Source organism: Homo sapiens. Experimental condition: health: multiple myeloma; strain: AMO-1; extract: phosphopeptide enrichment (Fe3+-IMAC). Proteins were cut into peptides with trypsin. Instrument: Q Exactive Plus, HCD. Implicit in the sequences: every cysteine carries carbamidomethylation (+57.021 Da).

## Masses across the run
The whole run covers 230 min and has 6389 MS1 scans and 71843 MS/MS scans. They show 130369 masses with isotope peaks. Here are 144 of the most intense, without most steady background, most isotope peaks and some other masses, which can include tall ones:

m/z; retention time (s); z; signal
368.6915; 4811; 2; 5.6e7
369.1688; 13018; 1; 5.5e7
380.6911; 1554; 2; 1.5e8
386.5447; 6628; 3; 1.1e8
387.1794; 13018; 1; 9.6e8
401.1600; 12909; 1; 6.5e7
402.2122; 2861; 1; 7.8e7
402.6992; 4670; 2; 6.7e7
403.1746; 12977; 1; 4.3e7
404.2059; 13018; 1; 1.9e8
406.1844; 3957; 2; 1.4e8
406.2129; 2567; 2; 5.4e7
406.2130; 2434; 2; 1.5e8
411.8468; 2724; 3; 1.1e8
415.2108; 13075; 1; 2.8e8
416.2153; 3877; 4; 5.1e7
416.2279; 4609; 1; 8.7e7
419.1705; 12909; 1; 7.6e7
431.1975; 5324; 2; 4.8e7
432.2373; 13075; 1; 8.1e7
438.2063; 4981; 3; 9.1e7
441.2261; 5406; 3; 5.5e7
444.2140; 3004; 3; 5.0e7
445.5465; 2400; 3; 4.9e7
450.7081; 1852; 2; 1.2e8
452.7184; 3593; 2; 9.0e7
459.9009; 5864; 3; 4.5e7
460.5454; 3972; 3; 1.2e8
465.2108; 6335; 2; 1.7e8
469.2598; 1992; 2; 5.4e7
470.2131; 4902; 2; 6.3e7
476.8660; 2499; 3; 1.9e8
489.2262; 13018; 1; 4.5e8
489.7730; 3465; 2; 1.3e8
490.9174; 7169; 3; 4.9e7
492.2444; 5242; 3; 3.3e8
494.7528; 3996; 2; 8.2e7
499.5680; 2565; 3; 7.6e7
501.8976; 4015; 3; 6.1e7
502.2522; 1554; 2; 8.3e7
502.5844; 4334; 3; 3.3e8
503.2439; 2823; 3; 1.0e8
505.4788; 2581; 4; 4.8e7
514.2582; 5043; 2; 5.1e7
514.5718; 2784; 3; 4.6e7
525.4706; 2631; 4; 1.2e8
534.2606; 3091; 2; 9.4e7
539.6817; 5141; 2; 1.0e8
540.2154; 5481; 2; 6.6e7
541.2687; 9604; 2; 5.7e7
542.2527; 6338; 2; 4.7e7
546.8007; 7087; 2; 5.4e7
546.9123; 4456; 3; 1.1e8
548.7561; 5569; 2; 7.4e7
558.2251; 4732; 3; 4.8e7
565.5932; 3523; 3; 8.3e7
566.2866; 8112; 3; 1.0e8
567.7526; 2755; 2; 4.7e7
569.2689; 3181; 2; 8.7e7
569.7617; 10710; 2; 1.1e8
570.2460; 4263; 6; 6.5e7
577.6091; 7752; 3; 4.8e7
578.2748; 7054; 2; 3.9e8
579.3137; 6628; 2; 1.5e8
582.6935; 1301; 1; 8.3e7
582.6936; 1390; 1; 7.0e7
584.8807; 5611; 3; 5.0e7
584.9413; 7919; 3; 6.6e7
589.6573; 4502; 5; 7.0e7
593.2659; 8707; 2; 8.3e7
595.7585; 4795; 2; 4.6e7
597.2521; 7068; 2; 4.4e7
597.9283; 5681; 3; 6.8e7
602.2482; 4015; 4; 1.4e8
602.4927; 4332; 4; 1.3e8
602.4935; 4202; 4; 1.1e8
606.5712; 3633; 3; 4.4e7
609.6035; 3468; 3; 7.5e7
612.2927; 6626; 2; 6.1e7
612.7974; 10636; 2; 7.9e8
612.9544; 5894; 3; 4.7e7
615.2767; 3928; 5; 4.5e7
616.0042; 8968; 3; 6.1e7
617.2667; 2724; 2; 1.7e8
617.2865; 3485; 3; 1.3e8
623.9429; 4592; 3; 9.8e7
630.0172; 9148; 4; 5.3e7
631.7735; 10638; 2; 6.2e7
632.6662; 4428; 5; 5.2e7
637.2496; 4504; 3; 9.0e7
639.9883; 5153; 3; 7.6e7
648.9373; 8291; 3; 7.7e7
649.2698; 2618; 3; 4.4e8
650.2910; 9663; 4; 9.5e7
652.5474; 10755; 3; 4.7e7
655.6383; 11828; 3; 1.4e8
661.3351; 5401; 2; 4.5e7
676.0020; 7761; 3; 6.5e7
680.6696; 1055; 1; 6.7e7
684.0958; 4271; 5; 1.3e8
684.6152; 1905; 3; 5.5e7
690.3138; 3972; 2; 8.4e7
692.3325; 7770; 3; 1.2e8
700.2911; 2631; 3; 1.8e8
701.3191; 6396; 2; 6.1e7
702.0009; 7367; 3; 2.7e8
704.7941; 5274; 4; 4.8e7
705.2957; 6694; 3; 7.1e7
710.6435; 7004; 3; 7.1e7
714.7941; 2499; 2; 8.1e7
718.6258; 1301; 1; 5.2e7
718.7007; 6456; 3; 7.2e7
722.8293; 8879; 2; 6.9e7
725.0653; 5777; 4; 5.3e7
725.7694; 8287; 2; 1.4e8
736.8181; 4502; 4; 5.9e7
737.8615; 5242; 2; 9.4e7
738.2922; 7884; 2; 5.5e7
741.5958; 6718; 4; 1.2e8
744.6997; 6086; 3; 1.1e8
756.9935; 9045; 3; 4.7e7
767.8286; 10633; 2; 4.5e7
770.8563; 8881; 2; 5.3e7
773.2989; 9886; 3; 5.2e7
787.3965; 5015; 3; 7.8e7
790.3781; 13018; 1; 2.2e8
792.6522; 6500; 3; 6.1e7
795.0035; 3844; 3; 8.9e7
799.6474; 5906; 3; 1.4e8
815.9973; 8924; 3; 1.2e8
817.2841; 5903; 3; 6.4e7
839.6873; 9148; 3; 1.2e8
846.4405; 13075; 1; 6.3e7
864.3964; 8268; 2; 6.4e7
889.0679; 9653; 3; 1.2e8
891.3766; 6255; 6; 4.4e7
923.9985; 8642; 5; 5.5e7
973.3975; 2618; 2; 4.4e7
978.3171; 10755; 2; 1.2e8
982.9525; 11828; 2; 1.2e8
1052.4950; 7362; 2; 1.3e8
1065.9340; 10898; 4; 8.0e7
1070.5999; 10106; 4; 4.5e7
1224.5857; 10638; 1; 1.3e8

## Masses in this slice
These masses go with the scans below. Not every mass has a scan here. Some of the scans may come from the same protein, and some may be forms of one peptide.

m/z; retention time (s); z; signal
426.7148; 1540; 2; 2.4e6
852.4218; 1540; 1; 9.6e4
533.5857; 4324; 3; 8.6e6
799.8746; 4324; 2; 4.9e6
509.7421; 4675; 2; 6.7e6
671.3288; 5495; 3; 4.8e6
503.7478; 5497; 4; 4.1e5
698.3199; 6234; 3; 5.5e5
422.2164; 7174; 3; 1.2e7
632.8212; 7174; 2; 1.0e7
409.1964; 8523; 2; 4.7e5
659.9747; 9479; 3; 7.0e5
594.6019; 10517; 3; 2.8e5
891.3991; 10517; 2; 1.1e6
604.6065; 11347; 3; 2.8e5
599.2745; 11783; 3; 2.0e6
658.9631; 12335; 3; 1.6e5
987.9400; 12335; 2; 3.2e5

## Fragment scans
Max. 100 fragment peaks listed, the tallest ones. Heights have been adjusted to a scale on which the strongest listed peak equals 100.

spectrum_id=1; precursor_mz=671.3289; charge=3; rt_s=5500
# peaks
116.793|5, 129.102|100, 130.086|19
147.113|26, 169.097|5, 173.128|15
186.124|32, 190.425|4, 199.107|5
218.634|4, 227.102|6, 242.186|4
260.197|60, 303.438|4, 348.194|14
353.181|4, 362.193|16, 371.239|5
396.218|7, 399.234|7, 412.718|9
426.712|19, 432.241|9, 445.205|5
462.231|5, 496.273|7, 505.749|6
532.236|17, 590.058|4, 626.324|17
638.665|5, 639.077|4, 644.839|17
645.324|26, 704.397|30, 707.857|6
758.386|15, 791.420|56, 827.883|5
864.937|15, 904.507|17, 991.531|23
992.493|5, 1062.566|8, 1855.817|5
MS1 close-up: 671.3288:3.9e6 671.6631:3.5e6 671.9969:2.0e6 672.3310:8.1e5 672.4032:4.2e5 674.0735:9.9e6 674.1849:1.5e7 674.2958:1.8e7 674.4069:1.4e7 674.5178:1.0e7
Call: GKGGVTGS(ph)PEASISGSKGDLK
Chance of being right: 98%
Peak annotations: y1-H2O = 129.102 | y1-NH3 = 130.086 | y1 = 147.113 | b2-NH3 = 169.097 | b2 = 186.124 | PE-CO internal = 199.107 | PE internal = 227.102 | y2-H2O = 242.186 | y2 = 260.197 | b9-H3PO4(2+) = 362.193 | a5 = 371.239 | y8(2+) = 396.218 | b5 = 399.234 | b10-H3PO4(2+) = 426.712 | y4 = 432.241 | b11-H3PO4(2+) = 462.231 | y10(2+) = 496.273 | b12-H3PO4(2+) = 505.749 | b8-H3PO4 = 626.324 | precursor-H3PO4(3+) = 638.665 | y13(2+) = 644.839 | y7 = 704.397 | y15-H3PO4(2+) = 707.857 | y16-H3PO4(2+) = 758.386 | y8 = 791.420 | y19-H3PO4(2+) = 864.937 | y9 = 904.507 | y10 = 991.531 | y11 = 1062.566

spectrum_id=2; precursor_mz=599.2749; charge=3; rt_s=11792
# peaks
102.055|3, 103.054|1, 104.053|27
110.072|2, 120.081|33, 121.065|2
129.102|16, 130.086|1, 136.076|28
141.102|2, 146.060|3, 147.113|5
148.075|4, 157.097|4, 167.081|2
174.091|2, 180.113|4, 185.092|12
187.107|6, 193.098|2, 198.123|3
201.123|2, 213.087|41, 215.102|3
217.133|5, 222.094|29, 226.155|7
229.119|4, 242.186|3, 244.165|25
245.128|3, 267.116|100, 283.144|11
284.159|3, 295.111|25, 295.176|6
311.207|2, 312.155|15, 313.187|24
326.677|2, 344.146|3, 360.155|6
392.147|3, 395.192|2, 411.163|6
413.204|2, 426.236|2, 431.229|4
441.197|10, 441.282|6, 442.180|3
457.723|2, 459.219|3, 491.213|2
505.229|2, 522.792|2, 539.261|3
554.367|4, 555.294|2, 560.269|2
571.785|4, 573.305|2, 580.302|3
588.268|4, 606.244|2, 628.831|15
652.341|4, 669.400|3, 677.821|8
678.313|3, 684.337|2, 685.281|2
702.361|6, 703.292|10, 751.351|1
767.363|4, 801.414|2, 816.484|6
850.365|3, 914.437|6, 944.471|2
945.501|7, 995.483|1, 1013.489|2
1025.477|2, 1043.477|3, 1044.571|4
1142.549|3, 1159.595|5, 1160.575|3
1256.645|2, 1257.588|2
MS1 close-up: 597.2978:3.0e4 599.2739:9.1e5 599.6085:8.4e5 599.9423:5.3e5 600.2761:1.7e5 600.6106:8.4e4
Call: MYFPDVEFDIKS(ph)PK
Chance of being right: 99%
Peak annotations: E immonium = 102.055 | M immonium = 104.053 | F immonium = 120.081 | y1-H2O = 129.102 | y1-NH3 = 130.086 | Y immonium = 136.076 | y1 = 147.113 | y3-H3PO4(2+) = 157.097 | PD-CO internal = 185.092 | DV-CO internal = 187.107 | VE-CO internal = 201.123 | PD internal = 213.087 | DV internal = 215.102 | FP-CO internal = 217.133 | y2-H2O = 226.155 | VE internal = 229.119 | IK internal = 242.186 | y2 = 244.165 | FP internal = 245.128 | a2 = 267.116 | b2 = 295.111 | PDV internal = 312.155 | y3-H3PO4 = 313.187 | y5(2+) = 326.677 | DVE internal = 344.146 | FPD internal = 360.155 | EFD internal = 392.147 | y3 = 411.163 | PDVE internal = 441.197 | y4-H3PO4 = 441.282 | b3 = 442.180 | y7(2+) = 457.723 | DVEF internal = 491.213 | EFDI internal = 505.229 | y9-H3PO4(2+) = 522.792 | y4 = 539.261 | y5-H3PO4 = 554.367 | y9(2+) = 571.785 | y10-H3PO4(2+) = 580.302 | PDVEF internal = 588.268 | y11-H3PO4(2+) = 628.831 | y5 = 652.341 | y6-H3PO4 = 669.400 | y11(2+) = 677.821 | y12-H3PO4(2+) = 702.361 | PDVEFD internal = 703.292 | y12(2+) = 751.351 | y6 = 767.363 | y7 = 914.437 | y8-H3PO4 = 945.501 | y8-H2O = 1025.477 | y8 = 1043.477 | y9-H3PO4 = 1044.571 | y9 = 1142.549 | y10-H3PO4 = 1159.595 | y11-H3PO4 = 1256.645 | y10 = 1257.588

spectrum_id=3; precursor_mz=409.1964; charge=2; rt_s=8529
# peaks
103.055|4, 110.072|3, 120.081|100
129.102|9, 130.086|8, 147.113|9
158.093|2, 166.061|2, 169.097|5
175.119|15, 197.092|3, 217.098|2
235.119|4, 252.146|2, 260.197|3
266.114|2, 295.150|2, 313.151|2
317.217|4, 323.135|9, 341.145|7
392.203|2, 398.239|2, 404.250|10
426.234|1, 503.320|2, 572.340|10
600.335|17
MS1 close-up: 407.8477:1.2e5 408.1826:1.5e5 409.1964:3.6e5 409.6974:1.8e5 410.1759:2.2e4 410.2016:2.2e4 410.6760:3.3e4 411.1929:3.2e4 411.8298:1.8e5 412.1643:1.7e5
Call: FS(ph)VSGLK
Chance of being right: 99%
Peak annotations: F immonium = 120.081 | y1-H2O = 129.102 | y1-NH3 = 130.086 | y1 = 147.113 | b2-H3PO4 = 217.098 | y2 = 260.197 | y3 = 317.217 | y4 = 404.250 | y5 = 503.320 | y6-H3PO4 = 572.340

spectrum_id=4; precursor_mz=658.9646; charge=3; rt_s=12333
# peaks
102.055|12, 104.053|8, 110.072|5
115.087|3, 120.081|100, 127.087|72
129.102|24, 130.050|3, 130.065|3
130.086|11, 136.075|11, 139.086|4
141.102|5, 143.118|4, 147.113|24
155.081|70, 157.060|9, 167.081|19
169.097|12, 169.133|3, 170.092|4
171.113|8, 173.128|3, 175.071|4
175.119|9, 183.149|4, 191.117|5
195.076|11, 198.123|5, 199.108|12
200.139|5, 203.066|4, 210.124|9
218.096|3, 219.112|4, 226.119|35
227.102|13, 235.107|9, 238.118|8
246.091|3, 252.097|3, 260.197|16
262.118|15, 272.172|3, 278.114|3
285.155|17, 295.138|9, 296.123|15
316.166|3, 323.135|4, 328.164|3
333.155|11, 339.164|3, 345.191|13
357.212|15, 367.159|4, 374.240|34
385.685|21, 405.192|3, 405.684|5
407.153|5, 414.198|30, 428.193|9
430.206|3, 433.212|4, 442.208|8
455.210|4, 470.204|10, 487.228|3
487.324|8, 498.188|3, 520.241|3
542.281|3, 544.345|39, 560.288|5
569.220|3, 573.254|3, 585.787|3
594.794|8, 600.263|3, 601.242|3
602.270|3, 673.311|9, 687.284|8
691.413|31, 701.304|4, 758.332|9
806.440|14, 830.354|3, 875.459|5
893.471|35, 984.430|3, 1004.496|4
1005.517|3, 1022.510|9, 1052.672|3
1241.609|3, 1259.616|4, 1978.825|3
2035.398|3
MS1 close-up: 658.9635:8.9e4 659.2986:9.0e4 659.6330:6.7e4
Call: GPAFNMAS(ph)PESDFGINLK
Chance of being right: 90%
Peak annotations: E immonium = 102.055 | M immonium = 104.053 | F immonium = 120.081 | a2 = 127.087 | y1-H2O = 129.102 | y1-NH3 = 130.086 | PA-CO internal = 141.102 | GI-CO internal = 143.118 | y1 = 147.113 | b2 = 155.081 | PA internal = 169.097 | GI internal = 171.113 | SD-CO internal = 175.071 | AF-CO internal = 191.117 | a3 = 198.123 | PE-CO internal = 199.108 | SD internal = 203.066 | NM-CO internal = 218.096 | AF internal = 219.112 | b3 = 226.119 | PE internal = 227.102 | NM internal = 246.091 | y2 = 260.197 | FN internal = 262.118 | GIN internal = 285.155 | PAF internal = 316.166 | AFN internal = 333.155 | y3-NH3 = 357.212 | y3 = 374.240 | SDFG internal = 407.153 | PAFN internal = 430.206 | b5-NH3 = 470.204 | b5 = 487.228 | y4 = 487.324 | y5 = 544.345 | y10(2+) = 560.288 | y11-H3PO4(2+) = 594.794 | b6-H2O = 600.263 | b6-NH3 = 601.242 | y6 = 691.413 | b8-H3PO4 = 758.332 | y7 = 806.440 | y8-H2O = 875.459 | y8 = 893.471 | b10-H3PO4 = 984.430 | y9-H2O = 1004.496 | y9 = 1022.510 | y12-H3PO4 = 1259.616

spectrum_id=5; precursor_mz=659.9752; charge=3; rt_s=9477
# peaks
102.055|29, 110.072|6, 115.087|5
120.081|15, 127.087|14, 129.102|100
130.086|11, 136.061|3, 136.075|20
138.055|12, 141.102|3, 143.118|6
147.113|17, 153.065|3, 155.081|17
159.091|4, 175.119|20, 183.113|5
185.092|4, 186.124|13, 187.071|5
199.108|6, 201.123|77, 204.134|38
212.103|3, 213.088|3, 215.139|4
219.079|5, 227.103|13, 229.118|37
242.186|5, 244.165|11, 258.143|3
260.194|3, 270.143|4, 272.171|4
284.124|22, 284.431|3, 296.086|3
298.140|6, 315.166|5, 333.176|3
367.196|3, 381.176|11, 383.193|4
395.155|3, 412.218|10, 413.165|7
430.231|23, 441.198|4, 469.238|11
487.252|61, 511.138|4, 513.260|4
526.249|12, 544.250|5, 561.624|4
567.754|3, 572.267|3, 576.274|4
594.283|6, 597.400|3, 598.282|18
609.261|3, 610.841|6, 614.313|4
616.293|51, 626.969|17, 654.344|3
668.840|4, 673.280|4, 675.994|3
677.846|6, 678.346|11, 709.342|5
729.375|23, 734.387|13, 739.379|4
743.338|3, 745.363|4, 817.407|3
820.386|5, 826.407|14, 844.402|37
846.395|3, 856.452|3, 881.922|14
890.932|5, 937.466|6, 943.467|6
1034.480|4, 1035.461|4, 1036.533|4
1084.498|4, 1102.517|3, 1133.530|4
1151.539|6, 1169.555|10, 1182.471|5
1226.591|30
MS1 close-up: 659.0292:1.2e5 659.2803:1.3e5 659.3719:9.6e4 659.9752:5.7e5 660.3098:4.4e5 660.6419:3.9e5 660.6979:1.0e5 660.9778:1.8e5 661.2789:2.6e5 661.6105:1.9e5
Call: VES(ph)DLKGPEVDIEGPEGK
Chance of being right: 99%
Peak annotations: E immonium = 102.055 | GP-CO internal = 127.087 | y1-H2O = 129.102 | y1-NH3 = 130.086 | y1 = 147.113 | GP internal = 155.081 | y2-H2O = 186.124 | EG internal = 187.071 | PE-CO internal = 199.108 | a2 = 201.123 | y2 = 204.134 | PE internal = 227.103 | b2 = 229.118 | LK internal = 242.186 | GPE internal = 284.124 | b3-H3PO4 = 298.140 | y3-H2O = 315.166 | y3 = 333.176 | GPEV internal = 383.193 | y4-H2O = 412.218 | b4-H3PO4 = 413.165 | y4 = 430.231 | PEVD internal = 441.198 | y5-H2O = 469.238 | y5 = 487.252 | b4 = 511.138 | b5-H3PO4 = 526.249 | b10(2+) = 567.754 | b11-H3PO4(2+) = 576.274 | y6-H2O = 598.282 | y6 = 616.293 | b6-H3PO4 = 654.344 | y13-H2O(2+) = 668.840 | y13(2+) = 677.846 | y7 = 729.375 | y14(2+) = 734.387 | y8 = 844.402 | y17-H3PO4(2+) = 890.932 | b9-H3PO4 = 937.466 | y9 = 943.467 | b10-H3PO4 = 1036.533 | b11-H3PO4 = 1151.539 | y11 = 1169.555 | y12 = 1226.591

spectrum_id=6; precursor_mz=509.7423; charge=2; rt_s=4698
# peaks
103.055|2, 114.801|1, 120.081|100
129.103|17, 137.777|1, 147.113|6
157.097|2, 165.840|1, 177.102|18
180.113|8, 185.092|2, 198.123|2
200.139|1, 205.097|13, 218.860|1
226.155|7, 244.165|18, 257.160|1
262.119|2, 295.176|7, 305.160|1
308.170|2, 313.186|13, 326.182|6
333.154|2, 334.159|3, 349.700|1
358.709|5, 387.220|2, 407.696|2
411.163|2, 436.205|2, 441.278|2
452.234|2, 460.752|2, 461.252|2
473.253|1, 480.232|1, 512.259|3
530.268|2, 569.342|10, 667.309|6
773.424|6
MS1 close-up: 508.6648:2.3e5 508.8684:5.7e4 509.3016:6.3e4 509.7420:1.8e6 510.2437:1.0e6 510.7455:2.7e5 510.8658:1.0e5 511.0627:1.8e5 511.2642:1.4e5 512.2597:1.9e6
Call: FGFGAKS(ph)PK
Chance of being right: 99%
Peak annotations: F immonium = 120.081 | y1-H2O = 129.103 | y1 = 147.113 | a2 = 177.102 | AK internal = 200.139 | b2 = 205.097 | y2-H2O = 226.155 | y2 = 244.165 | GAK internal = 257.160 | GFG internal = 262.119 | y3-H3PO4 = 313.186 | GFGA internal = 333.154 | y6(2+) = 334.159 | y7-H3PO4(2+) = 358.709 | y8-H3PO4(2+) = 387.220 | y7(2+) = 407.696 | y3 = 411.163 | y8(2+) = 436.205 | y4-H3PO4 = 441.278 | precursor-H3PO4(2+) = 460.752 | precursor-H3PO4(2+) 13C = 461.252 | y6-H3PO4 = 569.342 | y6 = 667.309 | y8-H3PO4 = 773.424

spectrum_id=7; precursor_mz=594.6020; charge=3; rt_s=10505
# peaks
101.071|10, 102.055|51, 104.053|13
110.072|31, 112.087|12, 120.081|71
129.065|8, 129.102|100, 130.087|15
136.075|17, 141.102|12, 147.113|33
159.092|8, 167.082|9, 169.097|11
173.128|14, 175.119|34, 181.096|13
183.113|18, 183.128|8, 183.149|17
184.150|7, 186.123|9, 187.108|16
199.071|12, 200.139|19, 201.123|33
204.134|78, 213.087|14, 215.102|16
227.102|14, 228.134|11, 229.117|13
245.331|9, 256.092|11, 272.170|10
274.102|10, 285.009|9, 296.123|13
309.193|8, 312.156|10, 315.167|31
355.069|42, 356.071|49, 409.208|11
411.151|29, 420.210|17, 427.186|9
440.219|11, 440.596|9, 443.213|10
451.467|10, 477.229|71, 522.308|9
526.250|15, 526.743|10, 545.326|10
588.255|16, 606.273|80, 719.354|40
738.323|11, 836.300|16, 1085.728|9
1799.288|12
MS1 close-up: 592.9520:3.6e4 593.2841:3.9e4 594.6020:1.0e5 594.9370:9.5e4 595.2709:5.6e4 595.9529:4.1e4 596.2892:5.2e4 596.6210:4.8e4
Call: VDIDT(ph)PDINIEGSEGK
Chance of being right: 99%
Peak annotations: E immonium = 102.055 | y1-H2O = 129.102 | y1-NH3 = 130.087 | y1 = 147.113 | y2-H2O = 186.123 | a2 = 187.108 | y2 = 204.134 | b2 = 215.102 | EGS-H2O internal = 256.092 | EGS internal = 274.102 | y3-H2O = 315.167 | y4 = 420.210 | b4 = 443.213 | y5 = 477.229 | b5-H3PO4 = 526.250 | y6-H2O = 588.255 | y6 = 606.273 | y7 = 719.354 | b7-H3PO4 = 738.323 | b7 = 836.300

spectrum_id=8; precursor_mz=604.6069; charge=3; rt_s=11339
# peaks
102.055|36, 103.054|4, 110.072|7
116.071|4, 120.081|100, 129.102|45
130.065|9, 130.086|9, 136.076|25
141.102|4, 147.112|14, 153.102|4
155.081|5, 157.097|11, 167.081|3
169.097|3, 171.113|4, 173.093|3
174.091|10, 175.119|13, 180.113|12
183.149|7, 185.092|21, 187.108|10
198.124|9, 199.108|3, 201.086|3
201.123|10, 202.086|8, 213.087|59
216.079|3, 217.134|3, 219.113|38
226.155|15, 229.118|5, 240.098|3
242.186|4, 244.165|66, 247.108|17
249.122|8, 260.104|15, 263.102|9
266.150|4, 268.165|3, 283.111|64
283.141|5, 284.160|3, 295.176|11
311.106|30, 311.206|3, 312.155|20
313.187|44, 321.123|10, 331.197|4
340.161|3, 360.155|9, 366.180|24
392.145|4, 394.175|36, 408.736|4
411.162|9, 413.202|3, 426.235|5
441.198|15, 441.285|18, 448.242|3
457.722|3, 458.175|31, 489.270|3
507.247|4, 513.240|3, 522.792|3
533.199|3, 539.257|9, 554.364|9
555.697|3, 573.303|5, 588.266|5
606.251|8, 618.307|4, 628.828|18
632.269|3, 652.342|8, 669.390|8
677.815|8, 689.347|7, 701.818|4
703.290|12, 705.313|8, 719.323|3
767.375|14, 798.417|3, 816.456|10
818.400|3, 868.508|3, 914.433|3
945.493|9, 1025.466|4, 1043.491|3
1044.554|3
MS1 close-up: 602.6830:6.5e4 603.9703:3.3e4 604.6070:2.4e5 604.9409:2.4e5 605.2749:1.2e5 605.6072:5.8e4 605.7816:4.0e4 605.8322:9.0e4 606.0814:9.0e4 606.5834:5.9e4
Against scan 2, this peptide measures about 16.00 Da heavier. The peaks in common include that scan's y3, y4, y5, y6, y7, y7(2+), y8 and y11(2+). Shifted by that mass: that scan's b2 to 311.106, b3 to 458.175.
Call: M(ox)YFPDVEFDIKS(ph)PK
Chance of being right: 99%
Peak annotations: E immonium = 102.055 | F immonium = 120.081 | y1-H2O = 129.102 | y1-NH3 = 130.086 | Y immonium = 136.076 | y1 = 147.112 | y3-H3PO4(2+) = 157.097 | PD-CO internal = 185.092 | VE-CO internal = 201.123 | PD internal = 213.087 | y2-H2O = 226.155 | VE internal = 229.118 | IK internal = 242.186 | y2 = 244.165 | b2-CH4SO = 247.108 | FD internal = 263.102 | a2 = 283.111 | b2 = 311.106 | PDV internal = 312.155 | y3-H3PO4 = 313.187 | FPD internal = 360.155 | EFD internal = 392.145 | b3-CH4SO = 394.175 | y7-H3PO4(2+) = 408.736 | y3 = 411.162 | PDVE internal = 441.198 | y4-H3PO4 = 441.285 | y7(2+) = 457.722 | b3 = 458.175 | y8-H2O(2+) = 513.240 | y9-H3PO4(2+) = 522.792 | y4 = 539.257 | y5-H3PO4 = 554.364 | PDVEF internal = 588.266 | b5-CH4SO = 606.251 | y11-H3PO4(2+) = 628.828 | y5 = 652.342 | y6-H3PO4 = 669.390 | y11(2+) = 677.815 | PDVEFD internal = 703.290 | y6 = 767.375 | y7-H3PO4 = 816.456 | y7 = 914.433 | y8-H3PO4 = 945.493 | y8-H2O = 1025.466 | y8 = 1043.491

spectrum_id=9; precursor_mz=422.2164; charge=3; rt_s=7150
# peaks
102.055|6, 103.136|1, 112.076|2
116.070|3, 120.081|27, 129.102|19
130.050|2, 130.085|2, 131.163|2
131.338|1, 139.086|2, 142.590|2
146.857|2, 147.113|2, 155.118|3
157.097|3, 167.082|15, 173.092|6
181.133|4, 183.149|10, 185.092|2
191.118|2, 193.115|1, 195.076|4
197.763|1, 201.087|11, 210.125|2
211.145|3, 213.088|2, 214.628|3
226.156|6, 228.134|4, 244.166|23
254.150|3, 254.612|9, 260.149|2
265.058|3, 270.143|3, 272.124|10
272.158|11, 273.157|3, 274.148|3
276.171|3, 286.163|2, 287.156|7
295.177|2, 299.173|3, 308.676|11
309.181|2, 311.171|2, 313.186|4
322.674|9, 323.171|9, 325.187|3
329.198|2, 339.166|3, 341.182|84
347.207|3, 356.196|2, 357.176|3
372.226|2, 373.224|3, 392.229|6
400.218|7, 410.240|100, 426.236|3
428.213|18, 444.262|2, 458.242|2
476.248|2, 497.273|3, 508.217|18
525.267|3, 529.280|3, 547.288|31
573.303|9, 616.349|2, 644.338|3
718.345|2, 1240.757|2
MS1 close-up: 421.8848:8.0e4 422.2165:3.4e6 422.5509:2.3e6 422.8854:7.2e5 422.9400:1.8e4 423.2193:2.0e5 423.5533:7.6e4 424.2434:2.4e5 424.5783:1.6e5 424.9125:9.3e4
Call: FKAEAPLPS(ph)PK
Chance of being right: 99%
Peak annotations: E immonium = 102.055 | F immonium = 120.081 | y1-H2O = 129.102 | y1-NH3 = 130.085 | y1 = 147.113 | y3-H3PO4(2+) = 157.097 | AE-CO internal = 173.092 | PL-CO internal = 183.149 | AE internal = 201.087 | PL internal = 211.145 | y2-H2O = 226.156 | y2 = 244.166 | y4(2+) = 254.612 | PS(ph) internal = 265.058 | AEA internal = 272.124 | b5(2+) = 274.148 | b2 = 276.171 | y3-H3PO4 = 313.186 | b6(2+) = 322.674 | b3-H2O = 329.198 | b3 = 347.207 | KAEA internal = 400.218 | y4-H3PO4 = 410.240 | b4-H2O = 458.242 | b4 = 476.248 | y4 = 508.217 | b5-H2O = 529.280 | b5 = 547.288 | a6 = 616.349 | b6 = 644.338

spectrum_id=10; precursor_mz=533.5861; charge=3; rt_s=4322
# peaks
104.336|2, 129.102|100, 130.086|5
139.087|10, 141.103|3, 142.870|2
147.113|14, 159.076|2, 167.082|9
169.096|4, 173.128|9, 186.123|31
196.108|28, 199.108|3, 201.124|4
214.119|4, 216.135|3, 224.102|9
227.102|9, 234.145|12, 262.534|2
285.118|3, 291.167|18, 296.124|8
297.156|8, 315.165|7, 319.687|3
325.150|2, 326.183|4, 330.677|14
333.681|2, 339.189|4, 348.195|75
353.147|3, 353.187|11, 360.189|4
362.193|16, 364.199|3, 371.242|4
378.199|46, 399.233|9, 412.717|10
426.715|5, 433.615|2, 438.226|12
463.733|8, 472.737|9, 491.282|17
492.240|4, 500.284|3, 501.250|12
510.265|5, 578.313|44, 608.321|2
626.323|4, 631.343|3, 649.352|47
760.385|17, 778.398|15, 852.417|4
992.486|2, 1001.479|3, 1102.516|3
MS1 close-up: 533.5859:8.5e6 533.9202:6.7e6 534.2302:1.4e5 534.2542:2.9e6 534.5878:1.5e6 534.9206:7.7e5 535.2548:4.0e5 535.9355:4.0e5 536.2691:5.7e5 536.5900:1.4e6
Against scan 1, the neutral mass is about 413.23 Da lighter. Recurring here: scan 1's b2, b5 and y1. Shifted by that mass: that scan's y7 to 291.167 (y3 here), y8 to 378.199 (y4 here), y9 to 491.282 (y5 here), y10 to 578.313 (y6 here), y11 to 649.352 (y7 here).
Call: GKGGVTGS(ph)PEASISGSK
Chance of being right: 99%
Peak annotations: y1-H2O = 129.102 | y1-NH3 = 130.086 | y1 = 147.113 | TG internal = 159.076 | b2-NH3 = 169.096 | VT-CO internal = 173.128 | b2 = 186.123 | PE-CO internal = 199.108 | VT internal = 201.124 | GGV internal = 214.119 | y2-H2O = 216.135 | PE internal = 227.102 | y2 = 234.145 | y3 = 291.167 | GGVT internal = 315.165 | y4-H2O = 360.189 | b9-H3PO4(2+) = 362.193 | a5 = 371.242 | y4 = 378.199 | b5 = 399.233 | b10-H3PO4(2+) = 426.715 | y9(2+) = 438.226 | y10-H3PO4(2+) = 472.737 | y5 = 491.282 | b6 = 500.284 | y11-H3PO4(2+) = 501.250 | y6 = 578.313 | b8-H3PO4 = 626.323 | y7-H2O = 631.343 | y7 = 649.352 | y8-H2O = 760.385 | y8 = 778.398 | b10-H3PO4 = 852.417

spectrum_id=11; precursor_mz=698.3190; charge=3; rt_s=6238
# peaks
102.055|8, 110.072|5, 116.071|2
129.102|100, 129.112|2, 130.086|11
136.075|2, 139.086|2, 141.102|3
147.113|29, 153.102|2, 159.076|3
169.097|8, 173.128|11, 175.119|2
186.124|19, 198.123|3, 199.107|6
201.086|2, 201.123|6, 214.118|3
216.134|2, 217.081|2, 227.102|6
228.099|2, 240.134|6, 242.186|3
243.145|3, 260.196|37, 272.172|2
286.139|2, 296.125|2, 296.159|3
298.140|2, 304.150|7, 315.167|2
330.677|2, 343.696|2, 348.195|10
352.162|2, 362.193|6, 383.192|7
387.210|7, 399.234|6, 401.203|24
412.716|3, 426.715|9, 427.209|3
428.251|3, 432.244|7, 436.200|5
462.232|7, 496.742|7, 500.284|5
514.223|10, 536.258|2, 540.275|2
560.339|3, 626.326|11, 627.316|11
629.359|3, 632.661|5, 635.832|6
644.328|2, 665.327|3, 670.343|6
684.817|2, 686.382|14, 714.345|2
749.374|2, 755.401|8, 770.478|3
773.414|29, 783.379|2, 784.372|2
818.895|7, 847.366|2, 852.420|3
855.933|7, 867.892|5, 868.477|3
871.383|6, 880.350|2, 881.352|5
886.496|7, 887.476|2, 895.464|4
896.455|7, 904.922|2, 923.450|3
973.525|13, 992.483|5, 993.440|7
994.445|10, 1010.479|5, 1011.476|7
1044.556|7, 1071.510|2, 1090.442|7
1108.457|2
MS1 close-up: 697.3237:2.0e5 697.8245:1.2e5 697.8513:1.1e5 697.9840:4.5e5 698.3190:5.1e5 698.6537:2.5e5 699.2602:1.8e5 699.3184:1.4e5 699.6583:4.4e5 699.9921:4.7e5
Call: GKGGVTGS(ph)PEASISGS(ph)KGDLK isolated at M+1
Chance of being right: 98%
Peak annotations: E immonium = 102.055 | y1-H2O = 129.102 | y1-NH3 = 130.086 | y1 = 147.113 | TG internal = 159.076 | b2-NH3 = 169.097 | VT-CO internal = 173.128 | b2 = 186.124 | PE-CO internal = 199.107 | EA internal = 201.086 | VT internal = 201.123 | GGV internal = 214.118 | PE internal = 227.102 | y2-H2O = 242.186 | b3 = 243.145 | y2 = 260.196 | GDL internal = 286.139 | PEA internal = 298.140 | GGVT internal = 315.167 | y7-H3PO4(2+) = 343.696 | b9-H3PO4(2+) = 362.193 | y8-H3PO4(2+) = 387.210 | b5 = 399.234 | EASI internal = 401.203 | b10-H3PO4(2+) = 426.715 | y4 = 432.244 | y8(2+) = 436.200 | b11-H3PO4(2+) = 462.232 | b6 = 500.284 | y10(2+) = 536.258 | b7-NH3 = 540.275 | y5 = 560.339 | b8-H3PO4 = 626.326 | y6-H3PO4 = 629.359 | y13-H3PO4(2+) = 635.832 | precursor-H3PO4(3+) = 665.327 | y13(2+) = 684.817 | y7-H3PO4 = 686.382 | y8-H3PO4 = 773.414 | y16(2+) = 847.366 | b10-H3PO4 = 852.420 | b19-H3PO4(2+) = 867.892 | y8 = 871.383 | y9-H3PO4 = 886.496 | y19-H3PO4(2+) = 904.922 | b11-H3PO4 = 923.450 | y10-H3PO4 = 973.525 | b12-H3PO4 = 1010.479 | b12-H3PO4 13C = 1011.476 | y11-H3PO4 = 1044.556 | y10 = 1071.510 | b12-H2O = 1090.442 | b12 = 1108.457

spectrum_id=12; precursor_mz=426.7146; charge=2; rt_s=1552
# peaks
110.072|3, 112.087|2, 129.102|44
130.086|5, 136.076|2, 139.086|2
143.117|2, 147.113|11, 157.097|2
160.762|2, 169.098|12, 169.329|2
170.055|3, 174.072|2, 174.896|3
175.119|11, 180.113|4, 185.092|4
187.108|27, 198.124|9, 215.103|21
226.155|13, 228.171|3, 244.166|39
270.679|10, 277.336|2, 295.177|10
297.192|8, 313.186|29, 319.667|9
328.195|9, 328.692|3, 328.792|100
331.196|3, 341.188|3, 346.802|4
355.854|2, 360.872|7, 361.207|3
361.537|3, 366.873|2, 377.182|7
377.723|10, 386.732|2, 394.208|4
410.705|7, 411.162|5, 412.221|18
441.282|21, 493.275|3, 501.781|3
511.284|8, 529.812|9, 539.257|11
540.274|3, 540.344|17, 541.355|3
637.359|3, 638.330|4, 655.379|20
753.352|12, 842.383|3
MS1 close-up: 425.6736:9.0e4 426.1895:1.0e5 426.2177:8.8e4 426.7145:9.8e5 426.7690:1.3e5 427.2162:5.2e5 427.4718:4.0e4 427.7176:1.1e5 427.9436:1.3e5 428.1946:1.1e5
Call: VDVKS(ph)PK
Chance of being right: 99%
Peak annotations: y1-H2O = 129.102 | y1-NH3 = 130.086 | y1 = 147.113 | a2 = 187.108 | b2 = 215.103 | y2-H2O = 226.155 | VK internal = 228.171 | y2 = 244.166 | y5-H3PO4(2+) = 270.679 | y3-H3PO4 = 313.186 | y5(2+) = 319.667 | y6-H3PO4(2+) = 328.195 | y6(2+) = 377.182 | precursor-H3PO4(2+) = 377.723 | y3 = 411.162 | y4-H3PO4 = 441.282 | b5-H3PO4 = 511.284 | y4 = 539.257 | y5-H3PO4 = 540.344 | y5 = 638.330 | y6-H3PO4 = 655.379 | y6 = 753.352

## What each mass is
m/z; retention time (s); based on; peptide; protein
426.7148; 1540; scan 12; VDVKS(ph)PK; AHNAK
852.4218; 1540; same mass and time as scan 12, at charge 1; VDVKS(ph)PK; AHNAK
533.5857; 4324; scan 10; GKGGVTGS(ph)PEASISGSK; AHNAK
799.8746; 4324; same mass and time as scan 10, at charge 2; GKGGVTGS(ph)PEASISGSK; AHNAK
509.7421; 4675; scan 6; FGFGAKS(ph)PK; AHNAK
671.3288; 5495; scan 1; GKGGVTGS(ph)PEASISGSKGDLK; AHNAK
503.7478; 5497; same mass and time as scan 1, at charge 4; GKGGVTGS(ph)PEASISGSKGDLK; AHNAK
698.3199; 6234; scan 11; GKGGVTGS(ph)PEASISGS(ph)KGDLK isolated at M+1; AHNAK
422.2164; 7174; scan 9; FKAEAPLPS(ph)PK; AHNAK
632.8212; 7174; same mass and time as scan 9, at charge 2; FKAEAPLPS(ph)PK; AHNAK
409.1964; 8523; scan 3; FS(ph)VSGLK; AHNAK (or a close relative)
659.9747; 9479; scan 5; VES(ph)DLKGPEVDIEGPEGK; AHNAK
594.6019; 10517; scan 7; VDIDT(ph)PDINIEGSEGK; AHNAK
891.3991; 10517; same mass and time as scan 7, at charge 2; VDIDT(ph)PDINIEGSEGK; AHNAK
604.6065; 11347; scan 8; M(ox)YFPDVEFDIKS(ph)PK; AHNAK
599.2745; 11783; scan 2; MYFPDVEFDIKS(ph)PK; AHNAK
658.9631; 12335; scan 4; GPAFNMAS(ph)PESDFGINLK; AHNAK
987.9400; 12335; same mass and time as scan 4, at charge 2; GPAFNMAS(ph)PESDFGINLK; AHNAK

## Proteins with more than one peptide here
- Scans 1, 2, 3, 4, 5, 6, 7, 8, 9, 10, 11 and 12: 10 peptides of Neuroblast differentiation-associated protein AHNAK (AHNAK, Q09666). These scans cover residues 3482-3488, 3712-3727, 4484-4501, 4980-4988, 5073-5079, 5088-5112, 5545-5562 and 5724-5744 of its 5890 residues. 1 of the peptides could also come from a close relative.